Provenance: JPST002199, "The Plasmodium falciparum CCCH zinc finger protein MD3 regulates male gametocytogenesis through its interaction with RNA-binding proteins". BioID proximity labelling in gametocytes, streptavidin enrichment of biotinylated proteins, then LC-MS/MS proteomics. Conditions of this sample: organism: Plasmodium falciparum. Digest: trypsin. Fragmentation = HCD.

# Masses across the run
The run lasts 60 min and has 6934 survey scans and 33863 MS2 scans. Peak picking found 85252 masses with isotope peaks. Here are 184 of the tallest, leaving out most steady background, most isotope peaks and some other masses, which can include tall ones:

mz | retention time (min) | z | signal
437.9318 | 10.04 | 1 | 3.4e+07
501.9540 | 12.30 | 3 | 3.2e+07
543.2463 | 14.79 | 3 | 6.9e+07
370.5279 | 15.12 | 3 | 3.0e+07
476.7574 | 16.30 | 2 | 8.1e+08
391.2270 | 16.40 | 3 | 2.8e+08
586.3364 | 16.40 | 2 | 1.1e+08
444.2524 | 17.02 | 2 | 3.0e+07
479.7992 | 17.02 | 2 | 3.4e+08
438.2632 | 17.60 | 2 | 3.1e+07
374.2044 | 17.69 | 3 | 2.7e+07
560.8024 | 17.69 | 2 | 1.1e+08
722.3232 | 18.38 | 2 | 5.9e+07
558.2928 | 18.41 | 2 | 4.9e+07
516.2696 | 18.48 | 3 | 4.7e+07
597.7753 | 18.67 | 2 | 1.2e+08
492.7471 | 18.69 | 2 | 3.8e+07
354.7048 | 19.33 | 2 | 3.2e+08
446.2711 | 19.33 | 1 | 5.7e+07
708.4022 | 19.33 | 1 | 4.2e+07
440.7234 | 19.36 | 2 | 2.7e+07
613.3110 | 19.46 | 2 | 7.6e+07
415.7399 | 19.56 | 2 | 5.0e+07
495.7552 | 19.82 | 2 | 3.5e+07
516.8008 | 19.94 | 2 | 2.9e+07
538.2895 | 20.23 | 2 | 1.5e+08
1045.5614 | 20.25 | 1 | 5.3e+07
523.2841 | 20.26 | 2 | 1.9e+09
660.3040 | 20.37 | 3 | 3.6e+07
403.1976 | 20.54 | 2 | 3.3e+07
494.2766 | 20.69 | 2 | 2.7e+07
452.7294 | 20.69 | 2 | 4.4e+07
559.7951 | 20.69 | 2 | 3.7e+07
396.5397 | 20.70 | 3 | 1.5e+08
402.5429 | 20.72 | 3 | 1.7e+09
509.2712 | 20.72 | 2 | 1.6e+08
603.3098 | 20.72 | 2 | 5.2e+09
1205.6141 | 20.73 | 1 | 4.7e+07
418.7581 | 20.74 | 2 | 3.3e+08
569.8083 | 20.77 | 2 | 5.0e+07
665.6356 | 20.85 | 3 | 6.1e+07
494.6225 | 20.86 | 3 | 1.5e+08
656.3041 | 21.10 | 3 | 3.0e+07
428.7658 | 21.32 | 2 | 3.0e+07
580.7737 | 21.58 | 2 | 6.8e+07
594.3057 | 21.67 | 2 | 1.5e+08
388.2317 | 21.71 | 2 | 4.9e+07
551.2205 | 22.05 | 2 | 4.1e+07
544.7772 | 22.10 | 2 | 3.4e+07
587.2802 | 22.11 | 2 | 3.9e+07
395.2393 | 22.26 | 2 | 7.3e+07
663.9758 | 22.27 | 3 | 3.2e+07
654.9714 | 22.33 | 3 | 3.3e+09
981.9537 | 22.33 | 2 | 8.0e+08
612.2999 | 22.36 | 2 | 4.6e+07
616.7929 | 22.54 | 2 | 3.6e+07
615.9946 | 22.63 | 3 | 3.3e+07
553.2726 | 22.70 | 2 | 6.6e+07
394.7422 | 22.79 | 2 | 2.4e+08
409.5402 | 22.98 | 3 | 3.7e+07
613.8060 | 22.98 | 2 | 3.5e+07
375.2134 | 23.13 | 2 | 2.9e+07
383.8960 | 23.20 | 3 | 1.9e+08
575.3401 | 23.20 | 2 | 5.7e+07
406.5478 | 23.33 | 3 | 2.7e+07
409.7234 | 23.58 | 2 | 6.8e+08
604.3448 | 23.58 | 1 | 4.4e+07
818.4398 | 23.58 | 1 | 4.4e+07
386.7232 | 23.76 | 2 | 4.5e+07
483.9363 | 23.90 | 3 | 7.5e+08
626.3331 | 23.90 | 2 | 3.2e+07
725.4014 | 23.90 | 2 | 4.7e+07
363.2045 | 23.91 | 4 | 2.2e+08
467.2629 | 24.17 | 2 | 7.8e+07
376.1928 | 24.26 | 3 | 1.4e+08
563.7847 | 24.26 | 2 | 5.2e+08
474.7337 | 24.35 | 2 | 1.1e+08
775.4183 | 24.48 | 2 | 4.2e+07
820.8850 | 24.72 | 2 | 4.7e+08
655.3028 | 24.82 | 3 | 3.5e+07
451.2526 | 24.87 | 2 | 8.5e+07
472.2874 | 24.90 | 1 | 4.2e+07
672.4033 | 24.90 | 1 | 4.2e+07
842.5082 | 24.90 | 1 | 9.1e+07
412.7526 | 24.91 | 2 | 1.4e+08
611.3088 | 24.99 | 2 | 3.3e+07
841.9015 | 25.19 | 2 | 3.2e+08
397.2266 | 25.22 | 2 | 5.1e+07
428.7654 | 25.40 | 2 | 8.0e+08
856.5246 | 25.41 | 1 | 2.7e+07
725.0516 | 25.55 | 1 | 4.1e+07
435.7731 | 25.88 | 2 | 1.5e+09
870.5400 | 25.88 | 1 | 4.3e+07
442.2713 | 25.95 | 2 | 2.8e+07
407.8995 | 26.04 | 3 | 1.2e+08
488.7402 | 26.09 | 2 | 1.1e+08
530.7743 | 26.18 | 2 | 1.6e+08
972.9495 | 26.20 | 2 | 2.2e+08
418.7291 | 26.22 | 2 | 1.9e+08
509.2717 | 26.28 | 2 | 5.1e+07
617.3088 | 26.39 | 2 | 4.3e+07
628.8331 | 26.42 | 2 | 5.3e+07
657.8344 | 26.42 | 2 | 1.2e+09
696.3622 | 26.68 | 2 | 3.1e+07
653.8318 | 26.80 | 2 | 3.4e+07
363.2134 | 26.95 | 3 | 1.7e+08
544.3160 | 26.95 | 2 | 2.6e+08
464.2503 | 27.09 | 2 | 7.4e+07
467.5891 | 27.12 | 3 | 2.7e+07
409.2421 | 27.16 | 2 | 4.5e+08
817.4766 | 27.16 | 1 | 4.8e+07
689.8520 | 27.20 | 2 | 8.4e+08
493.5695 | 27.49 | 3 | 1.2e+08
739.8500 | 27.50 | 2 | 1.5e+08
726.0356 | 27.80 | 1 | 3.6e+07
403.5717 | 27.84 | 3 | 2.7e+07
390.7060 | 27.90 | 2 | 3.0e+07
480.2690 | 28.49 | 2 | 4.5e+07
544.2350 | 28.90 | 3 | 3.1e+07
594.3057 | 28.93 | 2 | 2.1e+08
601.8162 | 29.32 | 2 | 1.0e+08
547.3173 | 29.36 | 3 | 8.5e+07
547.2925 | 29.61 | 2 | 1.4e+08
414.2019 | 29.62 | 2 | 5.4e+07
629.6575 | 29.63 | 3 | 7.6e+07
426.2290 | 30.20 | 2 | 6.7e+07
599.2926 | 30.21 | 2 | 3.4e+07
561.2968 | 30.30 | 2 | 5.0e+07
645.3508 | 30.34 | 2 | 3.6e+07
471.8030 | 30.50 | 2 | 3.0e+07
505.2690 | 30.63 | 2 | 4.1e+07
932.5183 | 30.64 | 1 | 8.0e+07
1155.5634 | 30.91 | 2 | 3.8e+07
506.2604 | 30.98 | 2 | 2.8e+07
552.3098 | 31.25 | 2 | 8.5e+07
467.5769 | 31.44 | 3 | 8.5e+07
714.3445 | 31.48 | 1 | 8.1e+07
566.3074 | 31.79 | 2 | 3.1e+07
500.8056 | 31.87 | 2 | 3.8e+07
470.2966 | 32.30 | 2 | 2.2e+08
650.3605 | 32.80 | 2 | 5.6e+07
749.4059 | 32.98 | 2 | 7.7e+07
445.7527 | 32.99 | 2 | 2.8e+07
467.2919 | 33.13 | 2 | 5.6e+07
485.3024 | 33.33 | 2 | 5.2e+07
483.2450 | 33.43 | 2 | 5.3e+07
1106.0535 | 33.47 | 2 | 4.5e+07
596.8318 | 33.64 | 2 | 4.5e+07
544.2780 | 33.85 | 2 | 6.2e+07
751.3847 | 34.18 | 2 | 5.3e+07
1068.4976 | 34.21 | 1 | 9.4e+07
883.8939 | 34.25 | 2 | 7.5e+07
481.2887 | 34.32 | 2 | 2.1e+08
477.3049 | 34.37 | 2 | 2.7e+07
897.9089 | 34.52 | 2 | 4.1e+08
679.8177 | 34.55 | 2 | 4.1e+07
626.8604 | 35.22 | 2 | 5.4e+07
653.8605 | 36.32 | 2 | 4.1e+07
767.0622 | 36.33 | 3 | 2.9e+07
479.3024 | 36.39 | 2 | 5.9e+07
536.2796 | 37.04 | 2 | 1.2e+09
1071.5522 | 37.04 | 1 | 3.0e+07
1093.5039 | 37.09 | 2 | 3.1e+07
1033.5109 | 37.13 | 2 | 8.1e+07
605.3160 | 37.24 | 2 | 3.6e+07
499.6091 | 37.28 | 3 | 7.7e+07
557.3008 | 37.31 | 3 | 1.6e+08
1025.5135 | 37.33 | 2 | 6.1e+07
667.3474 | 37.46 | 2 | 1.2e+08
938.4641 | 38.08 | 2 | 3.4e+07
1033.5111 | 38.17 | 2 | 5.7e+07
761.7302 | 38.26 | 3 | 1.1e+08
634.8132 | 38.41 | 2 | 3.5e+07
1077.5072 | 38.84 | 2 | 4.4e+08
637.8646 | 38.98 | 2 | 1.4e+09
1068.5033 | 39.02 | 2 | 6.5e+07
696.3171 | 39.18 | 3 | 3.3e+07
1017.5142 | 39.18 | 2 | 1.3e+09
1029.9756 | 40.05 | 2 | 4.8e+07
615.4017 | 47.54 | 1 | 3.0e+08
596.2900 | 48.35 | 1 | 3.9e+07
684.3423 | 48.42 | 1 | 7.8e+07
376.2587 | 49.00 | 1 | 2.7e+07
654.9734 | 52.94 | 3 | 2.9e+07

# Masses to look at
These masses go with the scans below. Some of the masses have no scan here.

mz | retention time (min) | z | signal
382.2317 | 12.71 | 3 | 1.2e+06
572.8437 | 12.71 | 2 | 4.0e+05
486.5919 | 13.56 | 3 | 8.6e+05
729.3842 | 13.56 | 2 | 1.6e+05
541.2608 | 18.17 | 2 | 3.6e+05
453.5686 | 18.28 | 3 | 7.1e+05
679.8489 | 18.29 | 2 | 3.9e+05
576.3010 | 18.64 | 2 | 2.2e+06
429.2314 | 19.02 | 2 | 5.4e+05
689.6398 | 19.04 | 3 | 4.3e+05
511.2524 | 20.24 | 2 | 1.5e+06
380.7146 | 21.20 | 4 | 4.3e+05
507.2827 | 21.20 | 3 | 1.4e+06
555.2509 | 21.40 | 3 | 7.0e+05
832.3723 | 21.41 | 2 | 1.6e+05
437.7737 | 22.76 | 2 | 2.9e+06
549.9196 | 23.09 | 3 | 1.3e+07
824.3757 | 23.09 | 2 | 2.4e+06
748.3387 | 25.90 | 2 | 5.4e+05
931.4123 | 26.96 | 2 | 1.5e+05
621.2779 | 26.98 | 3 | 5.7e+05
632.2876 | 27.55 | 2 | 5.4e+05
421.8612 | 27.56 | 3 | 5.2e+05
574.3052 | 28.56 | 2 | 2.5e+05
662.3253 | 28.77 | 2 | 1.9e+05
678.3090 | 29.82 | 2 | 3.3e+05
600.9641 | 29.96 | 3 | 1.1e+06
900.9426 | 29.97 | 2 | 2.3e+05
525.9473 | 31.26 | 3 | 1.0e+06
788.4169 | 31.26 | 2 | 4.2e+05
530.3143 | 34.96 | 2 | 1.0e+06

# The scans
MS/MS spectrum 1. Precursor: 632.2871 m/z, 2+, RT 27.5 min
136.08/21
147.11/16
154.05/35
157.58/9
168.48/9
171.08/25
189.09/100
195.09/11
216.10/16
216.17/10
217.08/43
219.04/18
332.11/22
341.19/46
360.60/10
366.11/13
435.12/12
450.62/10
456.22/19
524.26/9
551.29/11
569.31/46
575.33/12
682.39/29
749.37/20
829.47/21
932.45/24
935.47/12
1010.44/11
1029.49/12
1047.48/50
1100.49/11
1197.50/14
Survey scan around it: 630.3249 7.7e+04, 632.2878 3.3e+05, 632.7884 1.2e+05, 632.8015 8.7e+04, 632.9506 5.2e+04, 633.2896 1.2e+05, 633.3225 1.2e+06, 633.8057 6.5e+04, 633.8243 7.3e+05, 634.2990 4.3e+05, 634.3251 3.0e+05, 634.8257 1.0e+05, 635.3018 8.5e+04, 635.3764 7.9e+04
Identified fragments: {"147.11": "y1 +K", "341.19": "y3 +HG", "456.22": "y4 +D", "569.31": "y5 +L", "682.39": "y6 +I", "829.47": "y7 +F", "932.45": "y8 +C", "1047.48": "y9 +D", "217.08": "b2 +SE", "332.11": "b3 +D", "435.12": "b4 +C", "551.29": "y5-H2O", "1029.49": "y9-H2O", "189.09": "a2", "219.04": "internal-DC", "366.11": "internal-DCF"}
Peptide call: SEDCFILDHGK, 0.99

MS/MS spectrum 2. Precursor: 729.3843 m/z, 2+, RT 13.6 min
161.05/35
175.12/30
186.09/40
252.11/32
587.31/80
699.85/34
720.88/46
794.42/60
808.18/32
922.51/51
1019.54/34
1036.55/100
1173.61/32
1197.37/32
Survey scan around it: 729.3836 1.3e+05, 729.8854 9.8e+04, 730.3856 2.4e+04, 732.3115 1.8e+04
Identified fragments: {"175.12": "y1 +R", "794.42": "y7", "922.51": "y8 +K", "1036.55": "y9 +N", "1173.61": "y10 +H", "587.31": "y10²⁺", "186.09": "b2 +AN", "1019.54": "b10", "720.88": "parent-NH3²⁺", "252.11": "internal-HN"}
Peptide call: ANVHNKNVAATYR, 0.99

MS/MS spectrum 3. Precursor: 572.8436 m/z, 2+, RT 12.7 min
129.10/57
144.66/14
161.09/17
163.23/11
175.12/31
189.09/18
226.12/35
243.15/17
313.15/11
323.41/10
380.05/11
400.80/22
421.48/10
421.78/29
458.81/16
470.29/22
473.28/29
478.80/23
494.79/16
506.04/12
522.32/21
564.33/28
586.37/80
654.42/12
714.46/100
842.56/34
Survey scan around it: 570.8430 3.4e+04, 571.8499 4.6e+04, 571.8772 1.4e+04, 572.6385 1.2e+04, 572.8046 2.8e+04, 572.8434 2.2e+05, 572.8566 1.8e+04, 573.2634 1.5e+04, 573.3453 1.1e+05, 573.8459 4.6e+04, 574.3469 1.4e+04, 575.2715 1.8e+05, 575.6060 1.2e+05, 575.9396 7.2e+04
Identified fragments: {"175.12": "y1 +R", "473.28": "y4 +QAV", "586.37": "y5 +L", "714.46": "y6 +K", "842.56": "y7 +K", "421.78": "y7²⁺", "478.80": "y8²⁺ +N", "522.32": "y9²⁺ +S", "189.09": "b2 +TS", "470.29": "y8-NH3²⁺", "161.09": "a2", "564.33": "parent-NH3²⁺", "243.15": "internal-NK"}
Peptide call: TSNKKLQAVR, 0.99

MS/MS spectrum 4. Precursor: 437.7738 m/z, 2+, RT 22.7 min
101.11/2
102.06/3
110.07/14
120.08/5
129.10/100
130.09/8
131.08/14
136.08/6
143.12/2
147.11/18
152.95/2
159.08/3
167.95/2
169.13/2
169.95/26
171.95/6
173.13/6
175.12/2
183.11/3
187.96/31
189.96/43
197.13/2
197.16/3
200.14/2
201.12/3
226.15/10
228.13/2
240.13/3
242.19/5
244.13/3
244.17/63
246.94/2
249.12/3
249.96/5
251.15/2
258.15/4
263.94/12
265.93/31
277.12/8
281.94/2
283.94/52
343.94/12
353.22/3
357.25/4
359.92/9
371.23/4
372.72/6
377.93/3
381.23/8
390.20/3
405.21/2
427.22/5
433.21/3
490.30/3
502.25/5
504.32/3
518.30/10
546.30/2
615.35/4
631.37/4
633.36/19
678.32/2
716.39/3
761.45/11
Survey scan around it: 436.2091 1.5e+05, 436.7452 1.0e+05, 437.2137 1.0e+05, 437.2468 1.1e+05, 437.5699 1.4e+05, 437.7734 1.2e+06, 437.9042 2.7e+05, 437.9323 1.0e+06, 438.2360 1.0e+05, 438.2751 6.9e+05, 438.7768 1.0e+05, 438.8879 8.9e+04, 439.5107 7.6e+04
Identified fragments: {"147.11": "y1 +K", "244.17": "y2 +P", "357.25": "y3 +I", "504.32": "y4 +F", "633.36": "y5 +E", "761.45": "y6 +K", "381.23": "y6²⁺", "242.19": "b2 +LK", "371.23": "b3 +E", "518.30": "b4 +F", "631.37": "b5 +I", "129.10": "y1-H2O", "130.09": "y1-NH3", "226.15": "y2-H2O", "615.35": "y5-H2O", "372.72": "y6-NH3²⁺", "353.22": "b3-H2O", "490.30": "a4", "390.20": "internal-EFI", "101.11": "Imm-K", "102.06": "Imm-E", "120.08": "Imm-F"}
Peptide call: LKEFIPK, 0.99

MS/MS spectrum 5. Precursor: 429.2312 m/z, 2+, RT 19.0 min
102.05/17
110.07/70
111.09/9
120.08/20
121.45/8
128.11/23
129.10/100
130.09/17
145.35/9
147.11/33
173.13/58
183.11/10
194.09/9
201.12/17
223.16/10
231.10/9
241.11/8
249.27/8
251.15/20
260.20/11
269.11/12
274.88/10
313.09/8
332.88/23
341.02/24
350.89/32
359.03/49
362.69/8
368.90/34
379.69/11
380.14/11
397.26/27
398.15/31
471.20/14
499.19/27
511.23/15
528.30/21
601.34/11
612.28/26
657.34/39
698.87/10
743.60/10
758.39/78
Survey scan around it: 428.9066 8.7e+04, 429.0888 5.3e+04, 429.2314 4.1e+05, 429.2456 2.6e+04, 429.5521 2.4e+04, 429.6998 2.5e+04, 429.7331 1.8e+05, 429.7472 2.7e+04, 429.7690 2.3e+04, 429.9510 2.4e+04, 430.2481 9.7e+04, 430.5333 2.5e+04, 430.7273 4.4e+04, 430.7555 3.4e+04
Identified fragments: {"147.11": "y1 +K", "260.20": "y2 +L", "397.26": "y3 +H", "528.30": "y4 +M", "657.34": "y5 +E", "758.39": "y6 +T", "201.12": "b2 +VT", "129.10": "y1-H2O", "130.09": "y1-NH3", "183.11": "b2-H2O", "173.13": "a2", "380.14": "internal-EMH-H2O", "398.15": "internal-EMH", "499.19": "internal-TEMH", "511.23": "internal-EMHL", "102.05": "Imm-E", "110.07": "Imm-H"}
Peptide call: VTEMHLK, 0.99

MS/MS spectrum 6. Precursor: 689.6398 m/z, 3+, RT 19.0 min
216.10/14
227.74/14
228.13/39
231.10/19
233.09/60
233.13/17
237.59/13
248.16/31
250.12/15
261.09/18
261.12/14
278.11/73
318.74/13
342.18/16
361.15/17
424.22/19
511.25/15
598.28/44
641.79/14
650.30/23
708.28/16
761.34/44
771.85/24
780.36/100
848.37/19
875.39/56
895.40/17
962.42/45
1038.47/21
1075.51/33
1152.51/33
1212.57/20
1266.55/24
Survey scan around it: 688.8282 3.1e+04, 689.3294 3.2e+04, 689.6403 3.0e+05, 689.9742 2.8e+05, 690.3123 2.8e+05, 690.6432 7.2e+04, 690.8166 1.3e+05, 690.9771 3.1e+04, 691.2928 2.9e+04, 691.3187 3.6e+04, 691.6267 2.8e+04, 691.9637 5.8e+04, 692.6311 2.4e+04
Identified fragments: {"248.16": "y2 +TK", "848.37": "y7", "962.42": "y8 +N", "1075.51": "y9 +L", "1212.57": "y10 +H", "650.30": "y11²⁺ +S", "780.36": "y13²⁺ +PY", "895.40": "y15²⁺ +TE", "278.11": "b2 +YN", "641.79": "y11-NH3²⁺", "771.85": "y13-NH3²⁺", "261.09": "b2-NH3", "361.15": "b3-H2O", "250.12": "a2", "216.10": "internal-NT", "228.13": "internal-LN", "231.10": "internal-TE", "233.13": "internal-PY-CO", "261.12": "internal-PY", "342.18": "internal-LNN"}
Peptide call: YNTEPYSHLNNNNEETK, 0.99

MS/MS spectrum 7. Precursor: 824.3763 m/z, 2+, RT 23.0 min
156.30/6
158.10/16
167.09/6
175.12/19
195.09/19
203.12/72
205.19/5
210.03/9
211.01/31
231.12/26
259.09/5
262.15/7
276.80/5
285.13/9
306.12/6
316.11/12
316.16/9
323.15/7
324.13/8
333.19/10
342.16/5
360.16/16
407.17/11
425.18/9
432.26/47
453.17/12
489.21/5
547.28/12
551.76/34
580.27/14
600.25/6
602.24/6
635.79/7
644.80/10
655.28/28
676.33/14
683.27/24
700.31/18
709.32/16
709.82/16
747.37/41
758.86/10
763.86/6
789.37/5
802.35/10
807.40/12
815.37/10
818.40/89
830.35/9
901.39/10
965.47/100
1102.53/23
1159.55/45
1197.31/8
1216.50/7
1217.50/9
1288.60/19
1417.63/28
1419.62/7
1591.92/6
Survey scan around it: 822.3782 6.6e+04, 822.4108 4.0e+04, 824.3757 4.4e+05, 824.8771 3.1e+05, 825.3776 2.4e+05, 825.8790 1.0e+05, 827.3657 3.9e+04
Identified fragments: {"175.12": "y1 +R", "262.15": "y2 +S", "333.19": "y3 +A", "432.26": "y4 +V", "547.28": "y5 +D", "676.33": "y6 +E", "747.37": "y7 +A", "818.40": "y8 +A", "965.47": "y9 +F", "1102.53": "y10 +H", "551.76": "y10²⁺", "1159.55": "y11 +G", "580.27": "y11²⁺", "1288.60": "y12 +E", "644.80": "y12²⁺", "1417.63": "y13 +E", "709.32": "y13²⁺", "758.86": "y14²⁺ +V", "231.12": "b2 +MV", "360.16": "b3 +E", "489.21": "b4 +E", "683.27": "b6 +GH", "830.35": "b7 +F", "901.39": "b8 +A", "1216.50": "b11 +AED", "316.16": "y3-NH3", "635.79": "y12-H2O²⁺", "700.31": "y13-H2O²⁺", "203.12": "a2", "815.37": "parent-H2O²⁺", "167.09": "internal-GH-CO", "195.09": "internal-GH", "285.13": "internal-HF", "306.12": "internal-EGH-H2O", "316.11": "internal-EEG", "324.13": "internal-EGH", "342.16": "internal-GHF", "453.17": "internal-EEGH", "709.82": "y13²⁺+i", "1217.50": "b11+i"}
Peptide call: MVEEGHFAAEDVASR, 0.99

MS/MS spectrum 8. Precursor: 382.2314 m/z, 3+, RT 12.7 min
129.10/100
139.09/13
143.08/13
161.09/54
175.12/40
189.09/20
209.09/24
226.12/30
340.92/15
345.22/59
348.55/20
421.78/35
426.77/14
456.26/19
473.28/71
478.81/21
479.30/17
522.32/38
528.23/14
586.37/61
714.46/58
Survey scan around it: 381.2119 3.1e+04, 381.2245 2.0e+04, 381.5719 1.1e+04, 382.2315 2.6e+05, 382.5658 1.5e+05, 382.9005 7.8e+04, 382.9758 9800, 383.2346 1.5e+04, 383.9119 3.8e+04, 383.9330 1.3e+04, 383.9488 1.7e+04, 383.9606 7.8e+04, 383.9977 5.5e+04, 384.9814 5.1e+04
Same neutral mass as scan 3, in a different charge state and at about the same time. Shared peaks include scan 3's b2, y1, y4, y5, y6, y7²⁺, y8²⁺ and y9²⁺.
Identified fragments: {"175.12": "y1 +R", "345.22": "y3 +AV", "473.28": "y4 +Q", "586.37": "y5 +L", "714.46": "y6 +K", "421.78": "y7²⁺ +K", "478.81": "y8²⁺ +N", "522.32": "y9²⁺ +S", "348.55": "y9³⁺", "189.09": "b2 +TS", "456.26": "y4-NH3", "161.09": "a2"}
Peptide call: TSNKKLQAVR, 0.99

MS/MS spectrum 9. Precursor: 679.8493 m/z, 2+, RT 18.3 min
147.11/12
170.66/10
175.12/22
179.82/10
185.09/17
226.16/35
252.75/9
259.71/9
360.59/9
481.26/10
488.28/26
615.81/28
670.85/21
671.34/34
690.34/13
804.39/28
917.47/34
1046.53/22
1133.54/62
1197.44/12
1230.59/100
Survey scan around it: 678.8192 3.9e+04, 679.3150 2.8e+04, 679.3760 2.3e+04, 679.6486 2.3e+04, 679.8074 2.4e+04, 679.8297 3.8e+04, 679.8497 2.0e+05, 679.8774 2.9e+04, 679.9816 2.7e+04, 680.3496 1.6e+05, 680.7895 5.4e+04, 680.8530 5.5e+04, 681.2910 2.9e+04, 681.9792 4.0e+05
Identified fragments: {"175.12": "y1 +R", "488.28": "y4 +IAE", "690.34": "y6 +SD", "804.39": "y7 +N", "917.47": "y8 +I", "1133.54": "y10 +SE", "1230.59": "y11 +P", "615.81": "y11²⁺", "226.16": "b2 +KP", "670.85": "parent-H2O²⁺", "671.34": "parent-NH3²⁺", "185.09": "internal-PS"}
Peptide call: KPSEINSDIAER, 0.99

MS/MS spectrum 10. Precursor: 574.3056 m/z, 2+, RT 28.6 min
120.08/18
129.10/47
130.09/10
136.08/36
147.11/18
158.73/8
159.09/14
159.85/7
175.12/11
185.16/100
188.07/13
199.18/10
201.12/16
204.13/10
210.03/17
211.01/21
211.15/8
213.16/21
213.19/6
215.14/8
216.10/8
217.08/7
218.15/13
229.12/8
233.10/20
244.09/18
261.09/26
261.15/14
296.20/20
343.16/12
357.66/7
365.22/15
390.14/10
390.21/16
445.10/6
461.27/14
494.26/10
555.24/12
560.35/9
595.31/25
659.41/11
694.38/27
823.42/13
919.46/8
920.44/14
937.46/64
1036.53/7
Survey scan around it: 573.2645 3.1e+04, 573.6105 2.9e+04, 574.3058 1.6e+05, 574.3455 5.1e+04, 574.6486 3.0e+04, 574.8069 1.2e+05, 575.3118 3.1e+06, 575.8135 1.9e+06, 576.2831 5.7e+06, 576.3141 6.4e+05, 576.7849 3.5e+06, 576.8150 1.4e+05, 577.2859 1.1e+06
Identified fragments: {"147.11": "y1 +K", "261.15": "y2 +N", "461.27": "y4 +SL", "560.35": "y5 +V", "659.41": "y6 +V", "261.09": "b2 +ME", "390.14": "b3 +E", "129.10": "y1-H2O", "130.09": "y1-NH3", "233.10": "a2"}
Peptide call: MEEVVVSLNK, 0.99

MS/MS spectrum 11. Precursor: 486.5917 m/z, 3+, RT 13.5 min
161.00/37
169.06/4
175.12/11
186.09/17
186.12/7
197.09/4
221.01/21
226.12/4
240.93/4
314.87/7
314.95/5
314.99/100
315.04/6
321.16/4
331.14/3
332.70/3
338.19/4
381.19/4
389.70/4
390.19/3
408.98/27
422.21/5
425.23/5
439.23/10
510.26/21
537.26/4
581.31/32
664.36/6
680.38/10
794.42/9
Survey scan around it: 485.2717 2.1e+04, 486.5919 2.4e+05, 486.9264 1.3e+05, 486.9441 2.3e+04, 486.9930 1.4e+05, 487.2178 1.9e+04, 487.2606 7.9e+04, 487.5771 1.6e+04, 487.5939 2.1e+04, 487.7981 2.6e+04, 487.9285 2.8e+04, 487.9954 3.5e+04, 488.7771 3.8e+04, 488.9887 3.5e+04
The same neutral mass as scan 2, at another charge and at about the same time. Shared peaks include scan 2's b2, y1 and y7.
Identified fragments: {"175.12": "y1 +R", "338.19": "y2 +Y", "439.23": "y3 +T", "510.26": "y4 +A", "581.31": "y5 +A", "680.38": "y6 +V", "794.42": "y7 +N", "186.09": "b2 +AN", "422.21": "b4 +VH", "664.36": "b6 +NK", "389.70": "b7²⁺ +N", "321.16": "y2-NH3", "169.06": "b2-NH3", "381.19": "b7-NH3²⁺"}
Peptide call: ANVHNKNVAATYR, 0.99

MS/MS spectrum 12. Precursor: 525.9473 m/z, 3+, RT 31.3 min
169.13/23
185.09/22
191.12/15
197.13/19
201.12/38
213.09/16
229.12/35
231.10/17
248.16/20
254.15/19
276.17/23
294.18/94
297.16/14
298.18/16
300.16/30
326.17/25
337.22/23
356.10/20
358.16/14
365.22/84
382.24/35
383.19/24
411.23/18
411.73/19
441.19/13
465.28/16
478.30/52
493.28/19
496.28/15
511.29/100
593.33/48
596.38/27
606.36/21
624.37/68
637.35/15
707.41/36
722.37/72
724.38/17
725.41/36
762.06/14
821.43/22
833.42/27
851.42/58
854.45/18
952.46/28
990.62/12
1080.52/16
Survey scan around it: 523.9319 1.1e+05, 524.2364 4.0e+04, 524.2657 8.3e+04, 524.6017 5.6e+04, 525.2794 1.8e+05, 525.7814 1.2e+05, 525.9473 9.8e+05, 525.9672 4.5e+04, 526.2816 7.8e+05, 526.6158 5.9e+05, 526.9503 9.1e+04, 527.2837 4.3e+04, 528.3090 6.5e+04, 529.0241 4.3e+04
Identified fragments: {"294.18": "y2 +FK", "365.22": "y3 +A", "478.30": "y4 +I", "593.33": "y5 +D", "722.37": "y6 +E", "851.42": "y7 +E", "952.46": "y8 +T", "382.24": "b4", "511.29": "b5 +E", "624.37": "b6 +L", "854.45": "b8 +TE", "276.17": "y2-H2O", "493.28": "b5-H2O", "606.36": "b6-H2O", "707.41": "b7-H2O", "1080.52": "b10-H2O", "596.38": "a6", "169.13": "internal-PV-CO", "197.13": "internal-PV", "201.12": "internal-VE-CO", "213.09": "internal-TE-H2O", "229.12": "internal-VE", "231.10": "internal-TE", "254.15": "internal-GPV", "300.16": "internal-DIA", "326.17": "internal-PVE", "358.16": "internal-EDI", "383.19": "internal-GPVE"}
Peptide call: KGPVELTEEDIAFK, 0.99

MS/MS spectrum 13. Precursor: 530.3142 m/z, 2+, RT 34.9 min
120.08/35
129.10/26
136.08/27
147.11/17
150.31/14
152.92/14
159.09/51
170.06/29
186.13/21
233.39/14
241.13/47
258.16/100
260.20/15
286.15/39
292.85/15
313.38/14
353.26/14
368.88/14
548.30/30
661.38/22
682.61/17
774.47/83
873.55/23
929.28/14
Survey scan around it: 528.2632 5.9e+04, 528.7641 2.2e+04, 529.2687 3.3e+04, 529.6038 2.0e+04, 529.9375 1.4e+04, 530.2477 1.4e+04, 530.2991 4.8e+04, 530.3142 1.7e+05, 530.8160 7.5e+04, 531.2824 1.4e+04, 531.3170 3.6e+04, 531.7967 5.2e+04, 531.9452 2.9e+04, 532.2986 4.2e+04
Identified fragments: {"147.11": "y1 +K", "260.20": "y2 +I", "548.30": "y5 +SNS", "661.38": "y6 +I", "774.47": "y7 +L", "873.55": "y8 +V", "286.15": "b2 +WV", "129.10": "y1-H2O", "258.16": "a2", "159.09": "Imm-W"}
Peptide call: WVLISNSIK, 0.99

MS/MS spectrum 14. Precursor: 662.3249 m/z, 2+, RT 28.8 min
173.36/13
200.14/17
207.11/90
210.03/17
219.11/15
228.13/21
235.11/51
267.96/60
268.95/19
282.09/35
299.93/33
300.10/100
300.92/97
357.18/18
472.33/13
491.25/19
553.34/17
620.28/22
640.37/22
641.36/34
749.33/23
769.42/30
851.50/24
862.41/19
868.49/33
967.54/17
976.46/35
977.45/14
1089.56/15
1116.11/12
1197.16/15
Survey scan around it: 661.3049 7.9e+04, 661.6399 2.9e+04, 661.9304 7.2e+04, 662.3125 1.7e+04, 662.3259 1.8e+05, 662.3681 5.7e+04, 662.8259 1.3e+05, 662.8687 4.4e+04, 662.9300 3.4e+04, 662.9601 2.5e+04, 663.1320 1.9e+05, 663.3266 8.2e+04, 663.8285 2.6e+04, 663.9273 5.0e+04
Identified fragments: {"491.25": "y4", "620.28": "y5 +E", "749.33": "y6 +E", "862.41": "y7 +I", "976.46": "y8 +N", "235.11": "b2 +SF", "207.11": "a2"}
Peptide call: SFINIEEENTK, 0.99
Likely co-fragmented peptide: LDQVVESPAIPR (2+), giving b3 357.18, y5 553.34, y6 640.37, y7 769.42, y8 868.49

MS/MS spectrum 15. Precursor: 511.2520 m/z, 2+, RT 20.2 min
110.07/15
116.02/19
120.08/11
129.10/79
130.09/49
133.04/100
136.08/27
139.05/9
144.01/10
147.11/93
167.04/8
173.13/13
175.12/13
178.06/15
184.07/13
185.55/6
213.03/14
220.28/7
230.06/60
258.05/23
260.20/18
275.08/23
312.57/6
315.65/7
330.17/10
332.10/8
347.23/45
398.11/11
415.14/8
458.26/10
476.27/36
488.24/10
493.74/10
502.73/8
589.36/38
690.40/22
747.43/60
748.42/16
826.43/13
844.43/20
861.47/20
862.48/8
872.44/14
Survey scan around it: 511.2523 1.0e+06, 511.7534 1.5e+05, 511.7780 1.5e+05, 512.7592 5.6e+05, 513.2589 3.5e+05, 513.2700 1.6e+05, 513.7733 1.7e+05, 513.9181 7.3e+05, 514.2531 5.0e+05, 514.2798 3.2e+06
Identified fragments: {"147.11": "y1 +K", "260.20": "y2 +I", "347.23": "y3 +S", "476.27": "y4 +E", "589.36": "y5 +L", "690.40": "y6 +T", "747.43": "y7 +G", "861.47": "y8 +N", "275.08": "b2 +C[Carbamidomethyl]N", "332.10": "b3 +G", "129.10": "y1-H2O", "130.09": "y1-NH3", "458.26": "y4-H2O", "844.43": "y8-NH3", "258.05": "b2-NH3", "415.14": "b4-H2O", "133.04": "a1", "330.17": "internal-LES"}
Peptide call: C[Carbamidomethyl]NGTLESIK, 0.99

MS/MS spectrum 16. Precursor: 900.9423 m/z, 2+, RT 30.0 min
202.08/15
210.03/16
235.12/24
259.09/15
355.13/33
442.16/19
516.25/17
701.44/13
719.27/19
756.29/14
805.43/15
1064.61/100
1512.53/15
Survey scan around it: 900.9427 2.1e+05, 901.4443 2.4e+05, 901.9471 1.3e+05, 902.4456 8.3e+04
Identified fragments: {"701.44": "y6", "1064.61": "y9 +PHE", "259.09": "b2 +EE", "355.13": "b3-H2O", "442.16": "b4-H2O", "719.27": "b6-H2O", "202.08": "internal-NS", "235.12": "internal-PH"}
Peptide call: EENSNYPHELLNTIK, 0.60

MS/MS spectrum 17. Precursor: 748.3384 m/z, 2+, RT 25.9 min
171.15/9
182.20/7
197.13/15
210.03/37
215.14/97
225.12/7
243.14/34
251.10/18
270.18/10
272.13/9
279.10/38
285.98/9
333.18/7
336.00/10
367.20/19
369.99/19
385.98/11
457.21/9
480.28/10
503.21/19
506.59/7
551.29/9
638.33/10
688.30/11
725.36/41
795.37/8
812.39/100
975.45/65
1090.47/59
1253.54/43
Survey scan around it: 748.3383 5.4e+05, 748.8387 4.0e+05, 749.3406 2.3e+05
Identified fragments: {"551.29": "y4", "638.33": "y5 +S", "725.36": "y6 +S", "812.39": "y7 +S", "975.45": "y8 +Y", "1090.47": "y9 +D", "1253.54": "y10 +Y", "243.14": "b2 +EL", "272.13": "y2-NH3", "795.37": "y7-NH3", "225.12": "b2-H2O", "503.21": "b4-H2O", "215.14": "a2", "251.10": "internal-YS", "279.10": "internal-YD"}
Peptide call: ELYDYSSSYVNR, 0.99

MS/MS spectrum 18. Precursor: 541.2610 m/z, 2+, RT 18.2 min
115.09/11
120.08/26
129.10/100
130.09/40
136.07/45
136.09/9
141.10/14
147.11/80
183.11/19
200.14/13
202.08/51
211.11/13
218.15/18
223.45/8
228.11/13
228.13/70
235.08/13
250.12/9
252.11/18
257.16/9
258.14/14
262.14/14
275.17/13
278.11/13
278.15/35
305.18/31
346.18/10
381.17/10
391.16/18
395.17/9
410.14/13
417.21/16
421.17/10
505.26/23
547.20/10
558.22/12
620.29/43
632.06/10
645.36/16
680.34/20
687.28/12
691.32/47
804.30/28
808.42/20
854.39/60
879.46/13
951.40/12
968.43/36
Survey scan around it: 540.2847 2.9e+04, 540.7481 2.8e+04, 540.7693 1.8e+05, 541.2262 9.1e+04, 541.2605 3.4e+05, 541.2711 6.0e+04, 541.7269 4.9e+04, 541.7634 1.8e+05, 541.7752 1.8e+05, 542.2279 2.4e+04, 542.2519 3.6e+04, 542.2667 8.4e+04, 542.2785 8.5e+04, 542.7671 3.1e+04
Identified fragments: {"147.11": "y1 +K", "218.15": "y2 +A", "305.18": "y3 +S", "505.26": "y5 +AE", "620.29": "y6 +D", "691.32": "y7 +A", "854.39": "y8 +Y", "968.43": "y9 +N", "228.13": "b2 +IN", "129.10": "y1-H2O", "130.09": "y1-NH3", "951.40": "y9-NH3", "211.11": "b2-NH3", "200.14": "a2", "250.12": "internal-NY-CO", "278.11": "internal-NY", "136.07": "Imm-Y"}
Peptide call: INYADAESAK, 0.99

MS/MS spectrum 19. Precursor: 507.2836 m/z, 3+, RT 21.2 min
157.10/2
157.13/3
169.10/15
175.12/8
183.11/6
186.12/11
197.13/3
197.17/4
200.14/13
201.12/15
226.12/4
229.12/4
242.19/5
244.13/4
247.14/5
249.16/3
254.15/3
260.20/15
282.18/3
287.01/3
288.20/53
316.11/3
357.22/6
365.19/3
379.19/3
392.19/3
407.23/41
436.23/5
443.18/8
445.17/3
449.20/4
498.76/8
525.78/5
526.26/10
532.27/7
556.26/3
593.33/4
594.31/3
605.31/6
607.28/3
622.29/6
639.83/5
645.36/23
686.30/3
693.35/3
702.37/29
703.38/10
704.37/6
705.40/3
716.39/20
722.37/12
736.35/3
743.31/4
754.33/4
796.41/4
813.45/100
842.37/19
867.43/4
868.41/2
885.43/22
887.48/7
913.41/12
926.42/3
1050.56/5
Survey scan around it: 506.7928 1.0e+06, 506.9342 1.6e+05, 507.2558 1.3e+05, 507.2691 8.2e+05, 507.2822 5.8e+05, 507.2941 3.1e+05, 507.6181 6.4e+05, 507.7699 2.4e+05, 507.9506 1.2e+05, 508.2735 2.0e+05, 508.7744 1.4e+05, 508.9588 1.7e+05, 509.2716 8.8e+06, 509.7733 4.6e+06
Identified fragments: {"260.20": "y2 +LK", "605.31": "y5 +SEE", "702.37": "y6 +P", "887.48": "y8 +GK", "1050.56": "y9 +Y", "525.78": "y9²⁺", "639.83": "y11²⁺ +DL", "242.19": "b2 +LK", "357.22": "b3 +D", "813.45": "y7-NH3", "407.23": "y7-NH3²⁺", "443.18": "internal-PSEE", "449.20": "internal-DLYG", "556.26": "internal-PSEEL"}
Peptide call: LKDLYGKPSEELK, 0.99

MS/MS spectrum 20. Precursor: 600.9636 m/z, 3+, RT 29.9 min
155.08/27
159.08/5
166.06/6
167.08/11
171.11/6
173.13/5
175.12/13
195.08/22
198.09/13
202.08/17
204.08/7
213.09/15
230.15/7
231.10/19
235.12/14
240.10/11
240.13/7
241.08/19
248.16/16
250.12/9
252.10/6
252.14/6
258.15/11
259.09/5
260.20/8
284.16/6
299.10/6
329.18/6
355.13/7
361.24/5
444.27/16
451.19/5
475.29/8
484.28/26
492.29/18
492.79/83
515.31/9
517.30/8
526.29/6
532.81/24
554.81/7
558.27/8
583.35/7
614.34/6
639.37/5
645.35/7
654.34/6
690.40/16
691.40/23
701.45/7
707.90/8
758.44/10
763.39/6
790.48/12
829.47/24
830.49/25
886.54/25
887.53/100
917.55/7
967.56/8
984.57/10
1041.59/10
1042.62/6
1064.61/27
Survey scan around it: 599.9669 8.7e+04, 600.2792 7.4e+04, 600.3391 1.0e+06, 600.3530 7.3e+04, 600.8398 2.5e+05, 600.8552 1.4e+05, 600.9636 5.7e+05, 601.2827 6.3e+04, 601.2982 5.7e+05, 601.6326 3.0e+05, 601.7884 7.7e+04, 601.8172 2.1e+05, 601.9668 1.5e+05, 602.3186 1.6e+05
Identified fragments: {"260.20": "y2 +IK", "361.24": "y3 +T", "475.29": "y4 +N", "701.45": "y6 +LL", "830.49": "y7 +E", "967.56": "y8 +H", "484.28": "y8²⁺", "1064.61": "y9 +P", "532.81": "y9²⁺", "614.34": "y10²⁺ +Y", "259.09": "b2 +EE", "763.39": "y13-NH3²⁺", "241.08": "b2-H2O", "355.13": "b3-H2O", "231.10": "a2"}
Peptide call: EENSNYPHELLNTIK, 0.99

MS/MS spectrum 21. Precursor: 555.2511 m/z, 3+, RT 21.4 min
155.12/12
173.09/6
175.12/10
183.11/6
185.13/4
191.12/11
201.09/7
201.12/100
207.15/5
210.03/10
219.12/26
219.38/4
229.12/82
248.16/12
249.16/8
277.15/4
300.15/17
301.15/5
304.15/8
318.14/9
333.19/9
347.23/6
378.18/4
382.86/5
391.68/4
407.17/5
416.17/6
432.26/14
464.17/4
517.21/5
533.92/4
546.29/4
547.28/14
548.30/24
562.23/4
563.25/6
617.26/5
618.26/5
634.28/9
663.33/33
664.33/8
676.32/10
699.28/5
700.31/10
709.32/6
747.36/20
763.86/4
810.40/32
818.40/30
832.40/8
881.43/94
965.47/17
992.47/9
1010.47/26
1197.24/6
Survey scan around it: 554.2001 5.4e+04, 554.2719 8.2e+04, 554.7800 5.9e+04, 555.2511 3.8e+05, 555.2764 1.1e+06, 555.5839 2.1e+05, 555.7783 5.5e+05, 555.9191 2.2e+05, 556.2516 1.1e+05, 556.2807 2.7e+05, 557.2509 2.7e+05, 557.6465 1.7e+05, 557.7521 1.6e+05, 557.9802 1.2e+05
Relative to scan 7, the neutral mass is about 15.99 Da heavier. Recurring here: scan 7's y3, y4, y5, y6, y7, y8, y9 and y13²⁺. Shifted by that mass: that scan's b6 to 699.28.
Identified fragments: {"175.12": "y1 +R", "333.19": "y3 +AS", "432.26": "y4 +V", "547.28": "y5 +D", "676.32": "y6 +E", "747.36": "y7 +A", "818.40": "y8 +A", "965.47": "y9 +F", "709.32": "y13²⁺", "699.28": "b6", "700.31": "y13-H2O²⁺", "183.11": "b2-CH4SO", "219.12": "a2", "533.92": "parent-CH4SO³⁺"}
Peptide call: M[Oxidation]VEEGHFAAEDVASR, 0.99
Likely co-fragmented peptide: VEAFDSNVTK (2+), giving b2 229.12, y2 248.16, b3 300.15, y3 347.23, y5 548.30, y6 663.33, y7 810.40, y8 881.43

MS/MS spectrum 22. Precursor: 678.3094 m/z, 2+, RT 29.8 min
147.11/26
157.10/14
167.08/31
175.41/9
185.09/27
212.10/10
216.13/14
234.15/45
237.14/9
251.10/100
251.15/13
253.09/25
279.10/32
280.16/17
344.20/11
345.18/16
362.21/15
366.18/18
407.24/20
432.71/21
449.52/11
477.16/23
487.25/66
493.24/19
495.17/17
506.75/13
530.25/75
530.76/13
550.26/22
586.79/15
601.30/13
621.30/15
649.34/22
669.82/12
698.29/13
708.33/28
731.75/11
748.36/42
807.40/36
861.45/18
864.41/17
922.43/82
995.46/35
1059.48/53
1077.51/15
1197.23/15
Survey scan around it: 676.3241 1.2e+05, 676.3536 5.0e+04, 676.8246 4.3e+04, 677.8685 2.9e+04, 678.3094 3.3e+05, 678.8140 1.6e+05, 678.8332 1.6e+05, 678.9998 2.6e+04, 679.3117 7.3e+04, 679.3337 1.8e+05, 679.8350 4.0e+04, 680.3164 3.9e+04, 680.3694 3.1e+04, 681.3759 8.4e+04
Identified fragments: {"147.11": "y1 +K", "487.25": "y4 +PNE", "601.30": "y5 +N", "748.36": "y6 +F", "861.45": "y7 +I", "1077.51": "y9 +DT", "279.10": "b2 +DY", "495.17": "b4 +DT", "530.76": "y9-NH3²⁺", "477.16": "b4-H2O", "251.10": "a2", "344.20": "internal-TIF-H2O", "362.21": "internal-TIF"}
Peptide call: DYDTIFNPNEK, 0.99

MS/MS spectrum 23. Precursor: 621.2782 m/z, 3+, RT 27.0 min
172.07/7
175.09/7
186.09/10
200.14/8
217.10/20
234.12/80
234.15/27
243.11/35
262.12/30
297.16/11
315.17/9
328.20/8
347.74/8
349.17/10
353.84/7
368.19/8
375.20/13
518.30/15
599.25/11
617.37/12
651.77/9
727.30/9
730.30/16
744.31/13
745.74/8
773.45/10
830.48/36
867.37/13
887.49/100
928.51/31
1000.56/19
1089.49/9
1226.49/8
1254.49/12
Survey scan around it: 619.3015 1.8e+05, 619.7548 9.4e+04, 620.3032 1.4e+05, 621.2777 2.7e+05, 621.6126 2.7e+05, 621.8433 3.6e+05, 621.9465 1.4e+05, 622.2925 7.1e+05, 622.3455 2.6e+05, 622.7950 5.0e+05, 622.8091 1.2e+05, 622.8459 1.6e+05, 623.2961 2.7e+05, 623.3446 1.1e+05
Identified fragments: {"234.15": "y2 +SK", "349.17": "y3 +D", "175.09": "y3²⁺", "730.30": "y6 +MSY", "867.37": "y7 +H", "651.77": "y11²⁺", "744.31": "y13²⁺ +GQ", "262.12": "b2 +NF", "375.20": "b3 +L", "234.12": "a2"}
Peptide call: NFLGQNGTYHMSYDSK, 0.90
Likely co-fragmented peptide: AGNLGGGVVTIER (2+), giving b3 243.11, y4 518.30, y7 773.45, y9 887.49

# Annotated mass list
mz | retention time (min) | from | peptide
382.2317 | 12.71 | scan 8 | TSNKKLQAVR
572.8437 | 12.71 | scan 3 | TSNKKLQAVR
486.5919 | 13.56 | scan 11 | ANVHNKNVAATYR
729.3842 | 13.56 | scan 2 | ANVHNKNVAATYR
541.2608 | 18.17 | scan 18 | INYADAESAK
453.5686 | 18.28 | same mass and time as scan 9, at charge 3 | KPSEINSDIAER
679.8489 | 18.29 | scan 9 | KPSEINSDIAER
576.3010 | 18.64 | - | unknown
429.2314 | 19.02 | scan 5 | VTEMHLK
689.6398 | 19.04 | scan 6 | YNTEPYSHLNNNNEETK
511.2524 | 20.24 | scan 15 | C[Carbamidomethyl]NGTLESIK
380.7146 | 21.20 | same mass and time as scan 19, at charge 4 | LKDLYGKPSEELK
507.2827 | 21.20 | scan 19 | LKDLYGKPSEELK
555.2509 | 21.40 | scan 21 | M[Oxidation]VEEGHFAAEDVASR
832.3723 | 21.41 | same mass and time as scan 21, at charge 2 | M[Oxidation]VEEGHFAAEDVASR
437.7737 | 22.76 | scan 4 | LKEFIPK
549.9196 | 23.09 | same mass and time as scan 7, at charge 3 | MVEEGHFAAEDVASR
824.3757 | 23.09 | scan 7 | MVEEGHFAAEDVASR
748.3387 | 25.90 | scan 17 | ELYDYSSSYVNR
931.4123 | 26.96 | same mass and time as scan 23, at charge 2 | NFLGQNGTYHMSYDSK
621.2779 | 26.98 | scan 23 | NFLGQNGTYHMSYDSK
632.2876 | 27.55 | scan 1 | SEDCFILDHGK
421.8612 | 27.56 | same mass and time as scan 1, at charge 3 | SEDCFILDHGK
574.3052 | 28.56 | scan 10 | MEEVVVSLNK
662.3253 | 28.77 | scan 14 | SFINIEEENTK
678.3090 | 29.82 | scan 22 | DYDTIFNPNEK
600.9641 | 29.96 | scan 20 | EENSNYPHELLNTIK
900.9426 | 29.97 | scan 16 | EENSNYPHELLNTIK (uncertain)
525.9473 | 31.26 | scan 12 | KGPVELTEEDIAFK
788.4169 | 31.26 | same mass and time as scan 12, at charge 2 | KGPVELTEEDIAFK
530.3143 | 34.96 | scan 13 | WVLISNSIK